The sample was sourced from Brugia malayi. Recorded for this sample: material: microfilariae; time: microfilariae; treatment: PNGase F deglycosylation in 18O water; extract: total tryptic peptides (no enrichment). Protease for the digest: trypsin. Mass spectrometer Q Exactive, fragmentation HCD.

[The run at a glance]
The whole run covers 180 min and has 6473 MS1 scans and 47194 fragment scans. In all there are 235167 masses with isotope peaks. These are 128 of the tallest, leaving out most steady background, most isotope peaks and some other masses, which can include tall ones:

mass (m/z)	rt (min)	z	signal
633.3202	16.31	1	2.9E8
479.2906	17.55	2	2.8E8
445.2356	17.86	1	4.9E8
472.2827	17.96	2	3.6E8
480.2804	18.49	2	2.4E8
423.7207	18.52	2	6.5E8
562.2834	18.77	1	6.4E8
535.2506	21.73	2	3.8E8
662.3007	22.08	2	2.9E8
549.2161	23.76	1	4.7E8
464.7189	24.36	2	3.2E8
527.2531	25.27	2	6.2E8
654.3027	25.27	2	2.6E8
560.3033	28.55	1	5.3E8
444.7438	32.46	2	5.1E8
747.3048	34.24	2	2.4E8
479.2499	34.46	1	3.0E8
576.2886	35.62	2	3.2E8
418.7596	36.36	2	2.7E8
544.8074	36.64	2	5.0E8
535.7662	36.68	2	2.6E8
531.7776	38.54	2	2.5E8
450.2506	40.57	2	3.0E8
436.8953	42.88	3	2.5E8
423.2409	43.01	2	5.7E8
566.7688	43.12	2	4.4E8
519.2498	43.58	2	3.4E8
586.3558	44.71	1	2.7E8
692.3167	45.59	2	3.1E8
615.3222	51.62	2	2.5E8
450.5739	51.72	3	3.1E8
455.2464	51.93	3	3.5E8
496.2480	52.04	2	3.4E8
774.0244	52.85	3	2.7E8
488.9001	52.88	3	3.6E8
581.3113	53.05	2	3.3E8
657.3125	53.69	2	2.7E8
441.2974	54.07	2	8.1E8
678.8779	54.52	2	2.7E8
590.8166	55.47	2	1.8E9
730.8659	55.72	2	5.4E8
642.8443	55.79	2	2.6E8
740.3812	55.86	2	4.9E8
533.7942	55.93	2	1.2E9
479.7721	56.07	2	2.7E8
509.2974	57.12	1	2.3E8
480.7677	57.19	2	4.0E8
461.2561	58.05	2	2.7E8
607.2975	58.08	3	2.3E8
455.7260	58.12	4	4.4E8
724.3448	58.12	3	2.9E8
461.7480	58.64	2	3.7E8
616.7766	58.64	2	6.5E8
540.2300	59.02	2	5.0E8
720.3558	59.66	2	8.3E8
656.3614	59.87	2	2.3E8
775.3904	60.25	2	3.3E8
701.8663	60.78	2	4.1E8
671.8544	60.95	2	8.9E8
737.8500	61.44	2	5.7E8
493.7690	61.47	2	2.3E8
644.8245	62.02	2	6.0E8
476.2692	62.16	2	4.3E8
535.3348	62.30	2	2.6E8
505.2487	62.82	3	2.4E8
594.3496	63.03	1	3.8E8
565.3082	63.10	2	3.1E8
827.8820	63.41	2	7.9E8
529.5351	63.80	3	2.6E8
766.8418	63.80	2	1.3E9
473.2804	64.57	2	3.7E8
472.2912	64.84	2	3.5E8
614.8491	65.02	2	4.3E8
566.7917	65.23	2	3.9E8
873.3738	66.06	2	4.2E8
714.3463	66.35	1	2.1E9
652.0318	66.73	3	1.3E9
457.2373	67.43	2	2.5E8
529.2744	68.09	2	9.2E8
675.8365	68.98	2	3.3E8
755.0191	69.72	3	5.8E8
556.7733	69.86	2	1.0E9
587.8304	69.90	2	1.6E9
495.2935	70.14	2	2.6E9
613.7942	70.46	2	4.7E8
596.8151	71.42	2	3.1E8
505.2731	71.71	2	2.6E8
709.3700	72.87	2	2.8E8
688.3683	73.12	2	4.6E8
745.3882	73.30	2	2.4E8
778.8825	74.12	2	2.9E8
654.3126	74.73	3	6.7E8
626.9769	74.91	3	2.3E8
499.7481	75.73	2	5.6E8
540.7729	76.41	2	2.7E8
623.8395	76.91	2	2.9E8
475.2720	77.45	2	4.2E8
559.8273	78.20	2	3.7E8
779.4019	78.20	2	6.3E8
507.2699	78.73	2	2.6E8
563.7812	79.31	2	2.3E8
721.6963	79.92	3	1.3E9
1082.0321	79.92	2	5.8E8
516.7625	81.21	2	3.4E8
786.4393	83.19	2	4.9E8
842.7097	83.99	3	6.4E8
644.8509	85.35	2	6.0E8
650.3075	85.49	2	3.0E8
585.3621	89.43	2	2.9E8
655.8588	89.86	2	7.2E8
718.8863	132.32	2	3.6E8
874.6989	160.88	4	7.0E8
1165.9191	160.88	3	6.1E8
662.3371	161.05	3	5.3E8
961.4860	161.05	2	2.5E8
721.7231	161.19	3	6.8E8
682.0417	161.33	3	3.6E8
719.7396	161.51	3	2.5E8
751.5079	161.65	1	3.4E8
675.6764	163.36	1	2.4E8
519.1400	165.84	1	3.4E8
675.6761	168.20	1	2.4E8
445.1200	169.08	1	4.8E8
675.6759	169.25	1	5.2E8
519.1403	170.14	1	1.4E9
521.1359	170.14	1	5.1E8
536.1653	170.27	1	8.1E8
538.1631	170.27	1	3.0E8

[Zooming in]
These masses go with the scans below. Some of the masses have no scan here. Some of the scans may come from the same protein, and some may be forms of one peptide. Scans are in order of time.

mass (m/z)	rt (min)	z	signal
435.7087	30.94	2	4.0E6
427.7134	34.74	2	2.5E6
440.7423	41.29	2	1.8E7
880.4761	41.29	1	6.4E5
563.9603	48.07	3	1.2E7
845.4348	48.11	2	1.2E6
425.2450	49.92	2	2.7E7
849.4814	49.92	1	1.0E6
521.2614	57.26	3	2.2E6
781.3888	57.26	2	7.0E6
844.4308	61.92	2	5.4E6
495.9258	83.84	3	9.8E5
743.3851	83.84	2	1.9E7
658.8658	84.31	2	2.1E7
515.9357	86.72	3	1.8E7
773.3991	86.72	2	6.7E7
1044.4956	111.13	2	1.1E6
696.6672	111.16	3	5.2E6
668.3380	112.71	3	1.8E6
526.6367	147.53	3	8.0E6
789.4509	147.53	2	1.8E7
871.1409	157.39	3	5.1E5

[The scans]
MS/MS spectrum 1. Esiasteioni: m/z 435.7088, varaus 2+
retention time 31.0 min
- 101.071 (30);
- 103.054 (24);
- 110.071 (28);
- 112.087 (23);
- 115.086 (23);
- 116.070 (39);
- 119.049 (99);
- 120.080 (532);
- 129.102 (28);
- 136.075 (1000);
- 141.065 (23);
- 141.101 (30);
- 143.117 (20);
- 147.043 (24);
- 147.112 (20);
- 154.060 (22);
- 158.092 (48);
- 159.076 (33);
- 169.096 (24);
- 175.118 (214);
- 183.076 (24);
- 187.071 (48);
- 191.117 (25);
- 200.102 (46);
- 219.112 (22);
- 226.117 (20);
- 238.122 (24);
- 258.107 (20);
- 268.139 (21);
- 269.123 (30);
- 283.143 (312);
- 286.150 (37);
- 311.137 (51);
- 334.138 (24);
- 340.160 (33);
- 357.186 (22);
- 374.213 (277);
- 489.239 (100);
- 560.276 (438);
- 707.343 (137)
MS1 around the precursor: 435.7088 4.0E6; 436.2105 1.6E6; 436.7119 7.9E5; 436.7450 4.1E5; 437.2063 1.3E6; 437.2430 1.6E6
Top hit: YFADAQR
Confidence in the match: confident, 99%
Assignments: {"136.075": "imm(Y)", "120.080": "imm(F)", "560.276": "y5", "283.143": "a2", "374.213": "y3", "175.118": "y1", "707.343": "y6", "489.239": "y4", "311.137": "b2", "187.071": "internal AD", "158.092": "y1-17", "200.102": "internal AQ", "286.150": "y2-17", "159.076": "internal AD-28", "101.071": "imm(Q)", "191.117": "internal FA-28", "334.138": "internal FAD", "112.087": "imm(R-17)", "219.112": "internal FA", "357.186": "y3-17", "258.107": "internal ADA"}

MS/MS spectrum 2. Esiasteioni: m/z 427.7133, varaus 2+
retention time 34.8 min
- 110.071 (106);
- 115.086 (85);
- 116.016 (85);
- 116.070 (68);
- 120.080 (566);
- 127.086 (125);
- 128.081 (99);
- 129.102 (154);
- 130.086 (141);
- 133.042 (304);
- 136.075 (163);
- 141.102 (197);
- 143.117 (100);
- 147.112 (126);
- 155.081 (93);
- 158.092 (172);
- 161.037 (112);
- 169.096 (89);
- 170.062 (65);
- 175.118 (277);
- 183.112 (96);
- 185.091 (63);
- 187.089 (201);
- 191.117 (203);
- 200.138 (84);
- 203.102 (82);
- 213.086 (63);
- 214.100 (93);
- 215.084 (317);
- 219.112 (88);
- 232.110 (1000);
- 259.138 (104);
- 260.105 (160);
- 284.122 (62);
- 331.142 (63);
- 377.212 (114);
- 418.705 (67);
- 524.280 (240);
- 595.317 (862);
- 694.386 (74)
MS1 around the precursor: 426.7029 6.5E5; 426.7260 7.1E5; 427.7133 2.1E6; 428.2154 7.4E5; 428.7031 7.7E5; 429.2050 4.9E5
Top hit: C[Carbamidomethyl]VAFTTR
Confidence in the match: confident, 99%
Assignments: {"232.110": "a2", "595.317": "y5", "120.080": "imm(F)", "133.042": "a1", "175.118": "y1", "524.280": "y4", "191.117": "internal AF-28", "158.092": "y1-17", "260.105": "b2", "377.212": "y3", "259.138": "y2-17", "219.112": "internal AF", "203.102": "internal TT", "694.386": "y6", "418.705": "prec-18^2", "331.142": "b3", "185.091": "internal TT-18"}

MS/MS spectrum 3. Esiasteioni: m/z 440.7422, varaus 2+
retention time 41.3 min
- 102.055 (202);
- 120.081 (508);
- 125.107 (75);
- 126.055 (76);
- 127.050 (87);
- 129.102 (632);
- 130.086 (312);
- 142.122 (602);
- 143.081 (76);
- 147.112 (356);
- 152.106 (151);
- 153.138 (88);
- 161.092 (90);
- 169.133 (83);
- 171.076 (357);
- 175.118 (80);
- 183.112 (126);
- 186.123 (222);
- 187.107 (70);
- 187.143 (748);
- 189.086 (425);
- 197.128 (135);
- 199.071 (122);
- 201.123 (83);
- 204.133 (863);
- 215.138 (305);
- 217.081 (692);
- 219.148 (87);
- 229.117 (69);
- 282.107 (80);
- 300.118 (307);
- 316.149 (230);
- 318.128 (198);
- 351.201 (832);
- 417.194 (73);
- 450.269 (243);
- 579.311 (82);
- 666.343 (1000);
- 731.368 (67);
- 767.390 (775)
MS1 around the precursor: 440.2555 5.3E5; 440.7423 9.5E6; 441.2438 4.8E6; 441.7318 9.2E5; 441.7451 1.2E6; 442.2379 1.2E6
Top hit: ITSEVFGK
Confidence in the match: confident, 99%
Assignments: {"666.343": "y6", "204.133": "y2", "351.201": "y3", "767.390": "y7", "187.143": "a2", "217.081": "internal SE", "129.102": "y1-18", "120.081": "imm(F)", "189.086": "internal TS", "171.076": "internal TS-18", "147.112": "y1", "130.086": "y1-17", "300.118": "internal TSE-18", "215.138": "b2", "450.269": "y4", "316.149": "internal SEV", "186.123": "y2-18", "102.055": "imm(E)", "318.128": "internal TSE", "197.128": "b2-18", "199.071": "internal SE-18", "161.092": "internal TS-28", "201.123": "internal EV-28", "579.311": "y5", "417.194": "internal TSEV", "187.107": "y2-17", "229.117": "internal EV"}

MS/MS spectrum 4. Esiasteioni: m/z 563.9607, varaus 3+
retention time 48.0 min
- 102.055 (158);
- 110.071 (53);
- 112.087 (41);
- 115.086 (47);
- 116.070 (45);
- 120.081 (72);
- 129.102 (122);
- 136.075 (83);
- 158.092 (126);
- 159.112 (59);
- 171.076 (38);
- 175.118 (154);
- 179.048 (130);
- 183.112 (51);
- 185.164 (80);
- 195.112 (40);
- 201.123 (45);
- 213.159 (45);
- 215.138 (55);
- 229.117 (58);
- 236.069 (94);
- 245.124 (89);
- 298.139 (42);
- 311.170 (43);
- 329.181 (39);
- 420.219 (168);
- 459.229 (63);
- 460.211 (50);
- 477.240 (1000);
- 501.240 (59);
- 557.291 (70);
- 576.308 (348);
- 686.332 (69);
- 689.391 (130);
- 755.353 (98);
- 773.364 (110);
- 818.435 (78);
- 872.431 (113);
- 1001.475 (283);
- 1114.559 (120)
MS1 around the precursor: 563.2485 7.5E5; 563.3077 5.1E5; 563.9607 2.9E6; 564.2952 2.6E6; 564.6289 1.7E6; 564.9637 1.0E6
Top hit: KAEEVESVELVGGTSR
Confidence in the match: confident, 99%
Assignments: {"477.240": "y5", "576.308": "y6", "1001.475": "b9", "420.219": "y4", "102.055": "imm(E)", "175.118": "y1", "689.391": "y7", "158.092": "y1-17", "1114.559": "b10", "872.431": "b8", "773.364": "b7", "755.353": "b7-18", "245.124": "y2-17", "185.164": "internal LV-28", "818.435": "y8", "557.291": "b5", "686.332": "b6", "459.229": "y5-18", "501.240": "b9^2", "229.117": "internal EV", "183.112": "b2-17", "460.211": "y5-17", "213.159": "internal LV", "201.123": "internal EV-28", "311.170": "b3-18", "112.087": "imm(R-17)", "329.181": "b3"}

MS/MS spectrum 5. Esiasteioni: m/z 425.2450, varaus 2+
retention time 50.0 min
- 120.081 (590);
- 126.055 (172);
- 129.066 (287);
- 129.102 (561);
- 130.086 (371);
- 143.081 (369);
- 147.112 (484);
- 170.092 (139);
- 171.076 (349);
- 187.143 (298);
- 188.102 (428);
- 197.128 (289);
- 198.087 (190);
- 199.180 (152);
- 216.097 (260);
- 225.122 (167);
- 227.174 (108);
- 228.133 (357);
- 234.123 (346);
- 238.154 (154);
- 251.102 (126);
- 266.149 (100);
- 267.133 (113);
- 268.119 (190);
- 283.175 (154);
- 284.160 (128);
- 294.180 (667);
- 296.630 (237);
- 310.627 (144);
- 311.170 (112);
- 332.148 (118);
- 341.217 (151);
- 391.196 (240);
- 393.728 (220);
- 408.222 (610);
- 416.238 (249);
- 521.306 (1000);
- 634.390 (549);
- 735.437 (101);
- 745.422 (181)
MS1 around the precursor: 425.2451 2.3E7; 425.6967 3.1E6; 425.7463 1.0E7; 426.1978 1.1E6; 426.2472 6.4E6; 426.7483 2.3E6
Top hit: NTIINFK
Confidence in the match: confident, 99%
Assignments: {"521.306": "y4", "294.180": "y2", "408.222": "y3", "120.081": "imm(F)", "129.102": "y1-18", "634.390": "y5", "147.112": "y1", "188.102": "a2", "130.086": "y1-17", "228.133": "internal IN", "216.097": "b2", "416.238": "prec-18^2", "391.196": "y3-17", "198.087": "b2-18", "199.180": "internal II-28", "341.217": "internal IIN", "311.170": "b3-18", "227.174": "internal II", "735.437": "y6"}

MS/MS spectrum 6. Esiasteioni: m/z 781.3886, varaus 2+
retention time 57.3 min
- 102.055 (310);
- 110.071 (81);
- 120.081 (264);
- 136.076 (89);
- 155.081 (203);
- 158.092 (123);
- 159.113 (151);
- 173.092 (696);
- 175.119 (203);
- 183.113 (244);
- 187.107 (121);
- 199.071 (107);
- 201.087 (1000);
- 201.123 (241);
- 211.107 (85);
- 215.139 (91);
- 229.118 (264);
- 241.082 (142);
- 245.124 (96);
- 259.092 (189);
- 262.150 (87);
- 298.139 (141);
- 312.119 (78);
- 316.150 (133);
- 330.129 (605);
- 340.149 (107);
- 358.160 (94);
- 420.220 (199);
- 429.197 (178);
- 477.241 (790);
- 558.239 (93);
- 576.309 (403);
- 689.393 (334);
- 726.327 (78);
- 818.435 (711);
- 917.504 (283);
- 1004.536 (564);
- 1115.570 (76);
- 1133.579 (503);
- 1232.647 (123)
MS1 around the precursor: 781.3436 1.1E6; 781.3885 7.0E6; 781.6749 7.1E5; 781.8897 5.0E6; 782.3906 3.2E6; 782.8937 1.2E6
Compared with scan 4, this peptide measures about 128.10 Da lighter. Shared peaks include that scan's y1, y4, y5, y6, y7 and y8. Shifted by that mass: that scan's b3 to 201.087 (b2 here), b5 to 429.197 (b4 here), b6 to 558.239 (b5 here).
Top hit: AEEVESVELVGGTSR
Confidence in the match: confident, 99%
Assignments: {"201.087": "b2", "477.241": "y5", "818.435": "y8", "173.092": "a2", "330.129": "b3", "1004.536": "y10", "1133.579": "y11", "576.309": "y6", "689.393": "y7", "102.055": "imm(E)", "917.504": "y9", "229.118": "internal EV", "201.123": "internal EV-28", "175.119": "y1", "420.220": "y4", "259.092": "internal EE", "429.197": "b4", "159.113": "internal SV-28", "241.082": "internal EE-18", "298.139": "internal VES-18", "316.150": "internal VES", "158.092": "y1-17", "1232.647": "y12", "187.107": "internal SV", "340.149": "internal EEV-18", "245.124": "y2-17", "358.160": "internal EEV", "558.239": "b5", "262.150": "y2", "211.107": "internal EV-18", "312.119": "b3-18", "726.327": "b7-18", "1115.570": "y11-18"}

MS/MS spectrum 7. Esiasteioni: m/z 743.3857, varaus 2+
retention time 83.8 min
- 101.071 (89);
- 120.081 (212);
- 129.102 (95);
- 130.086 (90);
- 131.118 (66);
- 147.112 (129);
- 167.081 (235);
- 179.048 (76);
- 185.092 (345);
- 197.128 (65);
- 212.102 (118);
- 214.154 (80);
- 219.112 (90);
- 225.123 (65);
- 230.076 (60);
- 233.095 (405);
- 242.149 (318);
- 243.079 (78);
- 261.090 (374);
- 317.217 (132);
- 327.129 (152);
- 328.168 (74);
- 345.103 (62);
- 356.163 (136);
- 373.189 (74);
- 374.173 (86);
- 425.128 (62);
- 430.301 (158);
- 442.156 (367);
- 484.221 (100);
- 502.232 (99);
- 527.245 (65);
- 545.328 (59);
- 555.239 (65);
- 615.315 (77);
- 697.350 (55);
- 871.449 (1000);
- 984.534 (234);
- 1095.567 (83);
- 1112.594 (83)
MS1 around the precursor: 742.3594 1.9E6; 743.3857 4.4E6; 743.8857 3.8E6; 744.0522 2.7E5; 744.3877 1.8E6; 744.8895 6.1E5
Top hit: EMIQLPNDDIGLK
Confidence in the match: confident, 99%
Assignments: {"871.449": "y8", "233.095": "a2", "261.090": "b2", "442.156": "internal PNDD", "242.149": "internal IQ", "984.534": "y9", "430.301": "y4", "327.129": "internal PND", "356.163": "b3-18", "317.217": "y3", "147.112": "y1", "212.102": "internal PN", "484.221": "b4-18", "502.232": "b4", "129.102": "y1-18", "130.086": "y1-17", "101.071": "imm(Q)", "374.173": "b3", "1112.594": "y10", "1095.567": "y10-17", "214.154": "internal IQ-28", "243.079": "b2-18", "615.315": "b5", "373.189": "internal MIQ", "555.239": "internal PNDDI", "345.103": "internal NDD", "230.076": "internal ND", "545.328": "y5"}

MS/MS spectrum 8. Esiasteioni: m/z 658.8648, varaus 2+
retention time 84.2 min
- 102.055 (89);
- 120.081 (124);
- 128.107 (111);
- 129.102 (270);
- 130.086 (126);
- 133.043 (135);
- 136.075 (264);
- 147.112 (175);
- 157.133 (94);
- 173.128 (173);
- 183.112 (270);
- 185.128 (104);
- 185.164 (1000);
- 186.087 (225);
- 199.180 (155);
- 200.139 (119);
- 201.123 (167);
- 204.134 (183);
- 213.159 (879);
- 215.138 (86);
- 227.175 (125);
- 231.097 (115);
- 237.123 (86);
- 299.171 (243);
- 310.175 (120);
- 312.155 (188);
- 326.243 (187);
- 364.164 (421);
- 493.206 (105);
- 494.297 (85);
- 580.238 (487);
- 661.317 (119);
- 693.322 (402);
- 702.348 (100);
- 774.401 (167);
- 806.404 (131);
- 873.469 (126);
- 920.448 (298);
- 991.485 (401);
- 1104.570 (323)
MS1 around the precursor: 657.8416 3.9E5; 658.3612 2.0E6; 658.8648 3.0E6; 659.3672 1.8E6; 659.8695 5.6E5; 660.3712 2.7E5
Top hit: VLLANLLSEC[Carbamidomethyl]GK
Confidence in the match: confident, 99%
Assignments: {"185.164": "a2", "213.159": "b2", "580.238": "y5", "364.164": "y3", "693.322": "y6", "991.485": "y9", "1104.570": "y10", "920.448": "y8", "183.112": "internal LS-18", "129.102": "y1-18", "299.171": "internal LAN", "186.087": "internal AN", "326.243": "b3", "204.134": "y2", "147.112": "y1", "173.128": "internal LS-28", "201.123": "internal LS", "199.180": "internal LL-28", "133.043": "imm(C(cam))", "806.404": "y7", "130.086": "y1-17", "227.175": "internal LL", "493.206": "y4", "185.128": "internal LA", "157.133": "internal LA-28", "102.055": "imm(E)", "494.297": "b5-17"}

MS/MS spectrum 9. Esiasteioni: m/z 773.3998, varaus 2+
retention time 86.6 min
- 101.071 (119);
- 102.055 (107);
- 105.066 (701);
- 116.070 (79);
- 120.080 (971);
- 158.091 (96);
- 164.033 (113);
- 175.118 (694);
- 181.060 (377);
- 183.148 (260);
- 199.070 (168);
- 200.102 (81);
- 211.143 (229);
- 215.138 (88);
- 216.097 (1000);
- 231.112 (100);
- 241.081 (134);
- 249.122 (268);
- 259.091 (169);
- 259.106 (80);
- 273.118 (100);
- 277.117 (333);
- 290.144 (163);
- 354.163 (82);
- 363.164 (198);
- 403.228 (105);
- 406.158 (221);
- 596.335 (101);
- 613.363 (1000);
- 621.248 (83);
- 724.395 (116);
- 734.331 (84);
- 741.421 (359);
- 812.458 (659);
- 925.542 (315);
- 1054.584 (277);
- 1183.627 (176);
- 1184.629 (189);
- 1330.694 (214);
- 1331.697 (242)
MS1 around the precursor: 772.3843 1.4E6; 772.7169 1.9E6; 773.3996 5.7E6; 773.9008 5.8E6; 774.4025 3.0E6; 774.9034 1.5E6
Top hit: SQFEELAQPLLDR
Confidence in the match: confident, 99%
Assignments: {"613.363": "y5", "216.097": "b2", "120.080": "imm(F)", "175.118": "y1", "812.458": "y7", "741.421": "y6", "277.117": "internal FE", "925.542": "y8", "1054.584": "y9", "249.122": "internal FE-28", "183.148": "internal PL-28", "1331.697": "y11 13C", "211.143": "internal PL", "406.158": "internal FEE", "1330.694": "y11", "363.164": "b3", "1184.629": "y10 13C", "1183.627": "y10", "259.091": "internal EE", "199.070": "b2-17", "290.144": "y2", "241.081": "internal EE-18", "101.071": "imm(Q)", "724.395": "y6-17", "102.055": "imm(E)", "403.228": "y3", "596.335": "y5-17", "273.118": "y2-17", "158.091": "y1-17", "734.331": "b6", "621.248": "b5", "200.102": "internal AQ", "259.106": "internal FE-18"}

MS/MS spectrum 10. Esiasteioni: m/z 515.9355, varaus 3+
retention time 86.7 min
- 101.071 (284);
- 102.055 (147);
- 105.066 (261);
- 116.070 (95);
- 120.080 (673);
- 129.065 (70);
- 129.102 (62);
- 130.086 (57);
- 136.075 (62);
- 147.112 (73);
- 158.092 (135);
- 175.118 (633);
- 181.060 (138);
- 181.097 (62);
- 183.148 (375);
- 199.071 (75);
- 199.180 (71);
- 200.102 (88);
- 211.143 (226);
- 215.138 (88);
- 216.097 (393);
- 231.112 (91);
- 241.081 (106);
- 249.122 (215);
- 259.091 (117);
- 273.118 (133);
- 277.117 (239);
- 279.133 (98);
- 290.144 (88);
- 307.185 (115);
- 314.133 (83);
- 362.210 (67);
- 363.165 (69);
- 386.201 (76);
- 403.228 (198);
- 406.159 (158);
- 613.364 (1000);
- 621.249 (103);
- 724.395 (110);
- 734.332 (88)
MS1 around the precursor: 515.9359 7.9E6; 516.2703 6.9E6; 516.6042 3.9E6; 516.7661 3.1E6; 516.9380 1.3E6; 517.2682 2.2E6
The same neutral mass as scan 9, at another charge and at about the same time. Shared peaks include scan 9's b2, b3, b5, b6, y1, y2, y3 and y5.
Top hit: SQFEELAQPLLDR
Confidence in the match: confident, 99%
Assignments: {"613.364": "y5", "120.080": "imm(F)", "175.118": "y1", "216.097": "b2", "183.148": "internal PL-28", "101.071": "imm(Q)", "277.117": "internal FE", "211.143": "internal PL", "249.122": "internal FE-28", "403.228": "y3", "406.159": "internal FEE", "102.055": "imm(E)", "158.092": "y1-17", "273.118": "y2-17", "259.091": "internal EE", "307.185": "y5^2", "724.395": "y6-17", "241.081": "internal EE-18", "621.249": "b5", "290.144": "y2", "734.332": "b6", "200.102": "internal AQ", "386.201": "y3-17", "199.071": "b2-17", "363.165": "b3", "362.210": "y6-18^2"}

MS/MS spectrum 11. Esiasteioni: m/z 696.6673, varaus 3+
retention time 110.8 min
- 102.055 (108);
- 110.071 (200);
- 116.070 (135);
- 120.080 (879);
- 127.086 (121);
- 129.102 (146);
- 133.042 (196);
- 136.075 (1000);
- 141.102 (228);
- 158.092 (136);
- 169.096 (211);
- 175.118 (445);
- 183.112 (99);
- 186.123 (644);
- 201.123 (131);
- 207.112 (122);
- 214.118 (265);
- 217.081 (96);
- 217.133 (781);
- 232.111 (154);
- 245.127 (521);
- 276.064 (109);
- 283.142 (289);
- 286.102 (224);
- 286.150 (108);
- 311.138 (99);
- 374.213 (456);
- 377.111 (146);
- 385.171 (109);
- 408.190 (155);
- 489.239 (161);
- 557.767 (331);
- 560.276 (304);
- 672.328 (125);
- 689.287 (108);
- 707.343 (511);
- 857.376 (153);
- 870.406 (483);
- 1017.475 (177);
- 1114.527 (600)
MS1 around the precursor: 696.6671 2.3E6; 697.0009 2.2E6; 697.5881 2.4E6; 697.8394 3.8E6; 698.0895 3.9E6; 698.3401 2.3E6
Compared with scan 1, the neutral mass is about 1217.58 Da heavier. Shared peaks include that scan's y1, y3, y4, y5 and y6.
Top hit: NVTDC[Carbamidomethyl]VVSVPFYFADAQR
Confidence in the match: confident, 99%
Assignments: {"136.075": "imm(Y)", "120.080": "imm(F)", "217.133": "internal PF-28", "186.123": "a2", "1114.527": "y9", "245.127": "internal PF", "707.343": "y6", "870.406": "y7", "374.213": "y3", "175.118": "y1", "557.767": "y9^2", "560.276": "y5", "283.142": "internal FY-28", "214.118": "b2", "133.042": "imm(C(cam))", "1017.475": "y8", "489.239": "y4", "408.190": "internal PFY", "857.376": "b8-18", "377.111": "internal TDC[Carbamidomethyl]", "158.092": "y1-17", "201.123": "internal VT", "276.064": "internal DC[Carbamidomethyl]", "689.287": "b6", "286.150": "y2-17", "183.112": "internal VT-18", "311.138": "internal FY", "217.081": "internal TD"}

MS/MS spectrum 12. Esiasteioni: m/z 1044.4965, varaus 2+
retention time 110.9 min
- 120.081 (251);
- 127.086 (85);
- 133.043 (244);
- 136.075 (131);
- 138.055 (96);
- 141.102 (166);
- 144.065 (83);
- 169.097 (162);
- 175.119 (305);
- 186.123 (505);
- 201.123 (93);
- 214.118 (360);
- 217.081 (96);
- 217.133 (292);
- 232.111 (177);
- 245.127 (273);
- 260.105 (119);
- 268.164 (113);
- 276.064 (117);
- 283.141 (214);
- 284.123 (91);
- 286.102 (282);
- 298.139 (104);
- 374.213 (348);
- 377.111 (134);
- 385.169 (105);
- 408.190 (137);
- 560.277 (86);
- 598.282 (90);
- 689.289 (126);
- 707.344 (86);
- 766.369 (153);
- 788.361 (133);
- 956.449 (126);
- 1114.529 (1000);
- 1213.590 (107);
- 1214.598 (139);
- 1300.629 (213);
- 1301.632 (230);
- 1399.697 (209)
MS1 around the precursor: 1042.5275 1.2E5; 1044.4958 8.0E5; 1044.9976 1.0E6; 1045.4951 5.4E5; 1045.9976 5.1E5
The same neutral mass as scan 11, in a different charge state and at about the same time. Recurring here: that scan's b2, b6, y1, y3, y5, y6 and y9.
Top hit: NVTDC[Carbamidomethyl]VVSVPFYFADAQR
Confidence in the match: confident, 99%
Assignments: {"1114.529": "y9", "186.123": "a2", "214.118": "b2", "374.213": "y3", "175.119": "y1", "217.133": "internal PF-28", "245.127": "internal PF", "120.081": "imm(F)", "133.043": "imm(C(cam))", "1301.632": "y11 13C", "1300.629": "y11", "1399.697": "y12", "232.111": "internal C[Carbamidomethyl]V-28", "1214.598": "y10 13C", "408.190": "internal PFY", "377.111": "internal TDC[Carbamidomethyl]", "788.361": "b7", "136.075": "imm(Y)", "689.289": "b6", "956.449": "b9-18", "260.105": "internal C[Carbamidomethyl]V", "276.064": "internal DC[Carbamidomethyl]", "1213.590": "y10", "298.139": "b3-17", "217.081": "internal TD", "201.123": "internal VT", "560.277": "y5", "707.344": "y6"}

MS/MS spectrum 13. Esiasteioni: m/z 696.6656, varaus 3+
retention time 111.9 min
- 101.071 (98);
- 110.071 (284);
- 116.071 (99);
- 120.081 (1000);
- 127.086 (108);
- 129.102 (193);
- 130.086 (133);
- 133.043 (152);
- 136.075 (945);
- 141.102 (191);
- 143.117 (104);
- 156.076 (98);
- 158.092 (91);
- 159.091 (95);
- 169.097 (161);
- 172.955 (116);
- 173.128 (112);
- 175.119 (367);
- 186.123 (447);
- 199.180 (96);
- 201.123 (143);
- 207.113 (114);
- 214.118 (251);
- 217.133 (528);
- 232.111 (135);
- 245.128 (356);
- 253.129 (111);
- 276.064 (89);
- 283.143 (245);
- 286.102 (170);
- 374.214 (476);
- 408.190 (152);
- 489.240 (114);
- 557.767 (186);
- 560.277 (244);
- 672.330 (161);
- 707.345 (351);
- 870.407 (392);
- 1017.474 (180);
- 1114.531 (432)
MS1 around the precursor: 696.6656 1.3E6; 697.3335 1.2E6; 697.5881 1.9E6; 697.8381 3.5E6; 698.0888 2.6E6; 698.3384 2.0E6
The same neutral mass as scan 12, in a different charge state. Shared peaks include scan 12's b2, y1, y3, y5, y6 and y9.
Top hit: NVTDC[Carbamidomethyl]VVSVPFYFADAQR
Confidence in the match: confident, 99%
Assignments: {"120.081": "imm(F)", "136.075": "imm(Y)", "217.133": "internal PF-28", "374.214": "y3", "186.123": "a2", "1114.531": "y9", "870.407": "y7", "175.119": "y1", "245.128": "internal PF", "707.345": "y6", "214.118": "b2", "560.277": "y5", "557.767": "y9^2", "1017.474": "y8", "133.043": "imm(C(cam))", "408.190": "internal PFY", "201.123": "internal VT", "489.240": "y4", "173.128": "internal VT-28", "101.071": "imm(Q)", "158.092": "y1-17", "276.064": "internal DC[Carbamidomethyl]"}

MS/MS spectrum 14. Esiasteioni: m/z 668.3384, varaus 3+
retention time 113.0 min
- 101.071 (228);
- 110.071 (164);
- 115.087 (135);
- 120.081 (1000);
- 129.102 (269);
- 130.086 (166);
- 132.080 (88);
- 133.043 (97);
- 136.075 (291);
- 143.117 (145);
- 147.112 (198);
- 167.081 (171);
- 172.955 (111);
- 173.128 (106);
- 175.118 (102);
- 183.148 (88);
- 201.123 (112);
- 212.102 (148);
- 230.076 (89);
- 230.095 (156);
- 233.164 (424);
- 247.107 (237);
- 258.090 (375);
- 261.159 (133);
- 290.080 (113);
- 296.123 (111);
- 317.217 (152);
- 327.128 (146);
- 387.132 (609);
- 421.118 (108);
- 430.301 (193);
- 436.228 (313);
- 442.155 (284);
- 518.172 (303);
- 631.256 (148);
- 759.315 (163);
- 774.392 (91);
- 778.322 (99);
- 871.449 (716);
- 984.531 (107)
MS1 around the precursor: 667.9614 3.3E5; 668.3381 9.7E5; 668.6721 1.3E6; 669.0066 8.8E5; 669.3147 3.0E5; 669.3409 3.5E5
Against scan 7, the neutral mass is about 517.24 Da heavier. The peaks in common include scan 7's y1, y3, y4, y8 and y9. Shifted by that mass: that scan's b2 to 778.322 (b6 here).
Top hit: FIPC[Carbamidomethyl]EMIQLPNDDIGLK
Confidence in the match: confident, 99%
Assignments: {"120.081": "imm(F)", "871.449": "y8", "387.132": "internal PC[Carbamidomethyl]E", "233.164": "a2", "258.090": "internal PC[Carbamidomethyl]", "436.228": "y8^2", "518.172": "internal PC[Carbamidomethyl]EM", "442.155": "internal PNDD", "129.102": "y1-18", "101.071": "imm(Q)", "147.112": "y1", "430.301": "y4", "130.086": "y1-17", "759.315": "internal PC[Carbamidomethyl]EMIQ", "230.095": "internal PC[Carbamidomethyl]-28", "317.217": "y3", "212.102": "internal PN", "631.256": "internal PC[Carbamidomethyl]EMI", "327.128": "internal PND", "261.159": "b2", "290.080": "internal C[Carbamidomethyl]E", "421.118": "internal C[Carbamidomethyl]EM", "984.531": "y9", "778.322": "b6", "133.043": "imm(C(cam))", "774.392": "y7", "230.076": "internal ND"}

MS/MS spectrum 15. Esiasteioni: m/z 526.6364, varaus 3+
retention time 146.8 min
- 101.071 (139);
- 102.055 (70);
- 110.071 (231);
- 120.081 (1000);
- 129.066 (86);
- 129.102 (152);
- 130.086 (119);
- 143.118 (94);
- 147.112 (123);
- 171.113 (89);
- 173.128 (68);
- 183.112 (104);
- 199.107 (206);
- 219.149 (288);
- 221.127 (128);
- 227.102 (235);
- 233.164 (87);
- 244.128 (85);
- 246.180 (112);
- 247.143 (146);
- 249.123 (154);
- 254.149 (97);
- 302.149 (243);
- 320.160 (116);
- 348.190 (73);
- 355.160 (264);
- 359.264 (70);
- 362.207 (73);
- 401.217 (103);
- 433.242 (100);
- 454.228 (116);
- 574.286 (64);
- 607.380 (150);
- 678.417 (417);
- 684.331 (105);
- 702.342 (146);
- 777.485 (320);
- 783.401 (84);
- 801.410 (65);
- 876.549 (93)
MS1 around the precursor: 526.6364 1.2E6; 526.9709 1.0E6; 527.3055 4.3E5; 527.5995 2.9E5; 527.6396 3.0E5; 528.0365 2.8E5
Top hit: VFTPEQVVATFLVK
Confidence in the match: confident, 99%
Assignments: {"120.081": "imm(F)", "678.417": "y6", "777.485": "y7", "219.149": "a2", "355.160": "internal PEQ", "302.149": "internal ATF-18", "227.102": "internal PE", "199.107": "internal TP", "249.123": "internal FT", "129.102": "y1-18", "607.380": "y5", "247.143": "b2", "702.342": "b6", "101.071": "imm(Q)", "221.127": "internal FT-28", "147.112": "y1", "130.086": "y1-17", "454.228": "internal PEQV", "320.160": "internal ATF", "246.180": "y2", "684.331": "b6-18", "433.242": "internal ATFL", "143.118": "internal VA-28", "876.549": "y8", "171.113": "internal VA", "783.401": "b7-18", "362.207": "internal TFL", "348.190": "b3", "102.055": "imm(E)", "359.264": "y3", "801.410": "b7", "574.286": "b5"}

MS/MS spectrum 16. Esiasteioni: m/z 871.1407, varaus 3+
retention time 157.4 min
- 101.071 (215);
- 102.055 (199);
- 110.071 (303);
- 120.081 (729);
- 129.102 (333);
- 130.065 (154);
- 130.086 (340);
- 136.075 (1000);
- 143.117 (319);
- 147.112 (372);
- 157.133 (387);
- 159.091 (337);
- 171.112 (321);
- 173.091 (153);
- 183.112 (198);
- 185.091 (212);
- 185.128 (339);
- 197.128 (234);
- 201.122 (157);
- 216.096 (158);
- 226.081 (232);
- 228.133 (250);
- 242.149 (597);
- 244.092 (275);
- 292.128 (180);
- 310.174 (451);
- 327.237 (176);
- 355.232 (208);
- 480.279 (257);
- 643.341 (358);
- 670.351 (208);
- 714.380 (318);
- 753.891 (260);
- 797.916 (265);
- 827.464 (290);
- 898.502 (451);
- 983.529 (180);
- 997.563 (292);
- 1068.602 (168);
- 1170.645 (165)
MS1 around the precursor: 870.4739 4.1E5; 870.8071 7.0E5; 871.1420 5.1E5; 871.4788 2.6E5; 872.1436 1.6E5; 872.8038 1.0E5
Top hit: IAGLNC[Carbamidomethyl]LQILNETTAVALAYGIYK selected as M+2
Confidence in the match: confident, 99%
Assignments: {"136.075": "imm(Y)", "242.149": "b3", "310.174": "y2", "898.502": "y8", "157.133": "a2", "147.112": "y1", "643.341": "y5", "130.086": "y1-17", "185.128": "b2", "129.102": "y1-18", "171.112": "internal GL", "143.117": "internal GL-28", "714.380": "y6", "997.563": "y9", "827.464": "y7", "244.092": "internal NE", "480.279": "y4", "228.133": "internal LN", "226.081": "internal NE-18", "101.071": "imm(Q)", "355.232": "b4", "102.055": "imm(E)", "292.128": "internal AYG", "983.529": "b9", "327.237": "a4", "1068.602": "y10", "216.096": "internal NE-28", "173.091": "internal TA"}

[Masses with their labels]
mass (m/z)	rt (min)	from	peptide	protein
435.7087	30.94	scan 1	YFADAQR	bma-hsp-110
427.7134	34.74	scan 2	C[Carbamidomethyl]VAFTTR	bma-hsp-110
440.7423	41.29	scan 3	ITSEVFGK	bma-hsp-110
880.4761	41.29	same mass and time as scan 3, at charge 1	ITSEVFGK	bma-hsp-110
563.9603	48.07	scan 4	KAEEVESVELVGGTSR	bma-hsp-110
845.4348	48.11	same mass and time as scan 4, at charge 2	KAEEVESVELVGGTSR	bma-hsp-110
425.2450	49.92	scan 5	NTIINFK	bma-hsp-110
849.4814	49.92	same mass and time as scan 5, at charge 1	NTIINFK	bma-hsp-110
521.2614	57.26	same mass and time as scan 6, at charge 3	AEEVESVELVGGTSR	bma-hsp-110
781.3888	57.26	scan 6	AEEVESVELVGGTSR	bma-hsp-110
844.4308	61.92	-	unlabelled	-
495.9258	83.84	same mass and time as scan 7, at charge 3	EMIQLPNDDIGLK	bma-hsp-110
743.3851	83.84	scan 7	EMIQLPNDDIGLK	bma-hsp-110
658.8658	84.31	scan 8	VLLANLLSEC[Carbamidomethyl]GK	bma-hsp-110
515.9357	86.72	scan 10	SQFEELAQPLLDR	bma-hsp-110
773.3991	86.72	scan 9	SQFEELAQPLLDR	bma-hsp-110
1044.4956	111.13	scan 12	NVTDC[Carbamidomethyl]VVSVPFYFADAQR	bma-hsp-110
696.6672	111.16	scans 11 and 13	NVTDC[Carbamidomethyl]VVSVPFYFADAQR	bma-hsp-110
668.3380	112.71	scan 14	FIPC[Carbamidomethyl]EMIQLPNDDIGLK	bma-hsp-110
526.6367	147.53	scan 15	VFTPEQVVATFLVK	bma-hsp-110
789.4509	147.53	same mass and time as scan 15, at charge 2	VFTPEQVVATFLVK	bma-hsp-110
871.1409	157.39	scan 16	IAGLNC[Carbamidomethyl]LQILNETTAVALAYGIYK selected as M+2	bma-hsp-110

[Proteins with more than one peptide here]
- Scans 1, 2, 3, 4, 5, 6, 7, 8, 9, 10, 11, 12, 13, 14, 15 and 16: 13 peptides of BMA-HSP-110 (bma-hsp-110, A0A0K0IYH1). These scans cover residues 38-44, 62-68, 86-102, 111-124, 138-155, 164-187, 306-318, 321-348 and 355-362 of its 817 residues.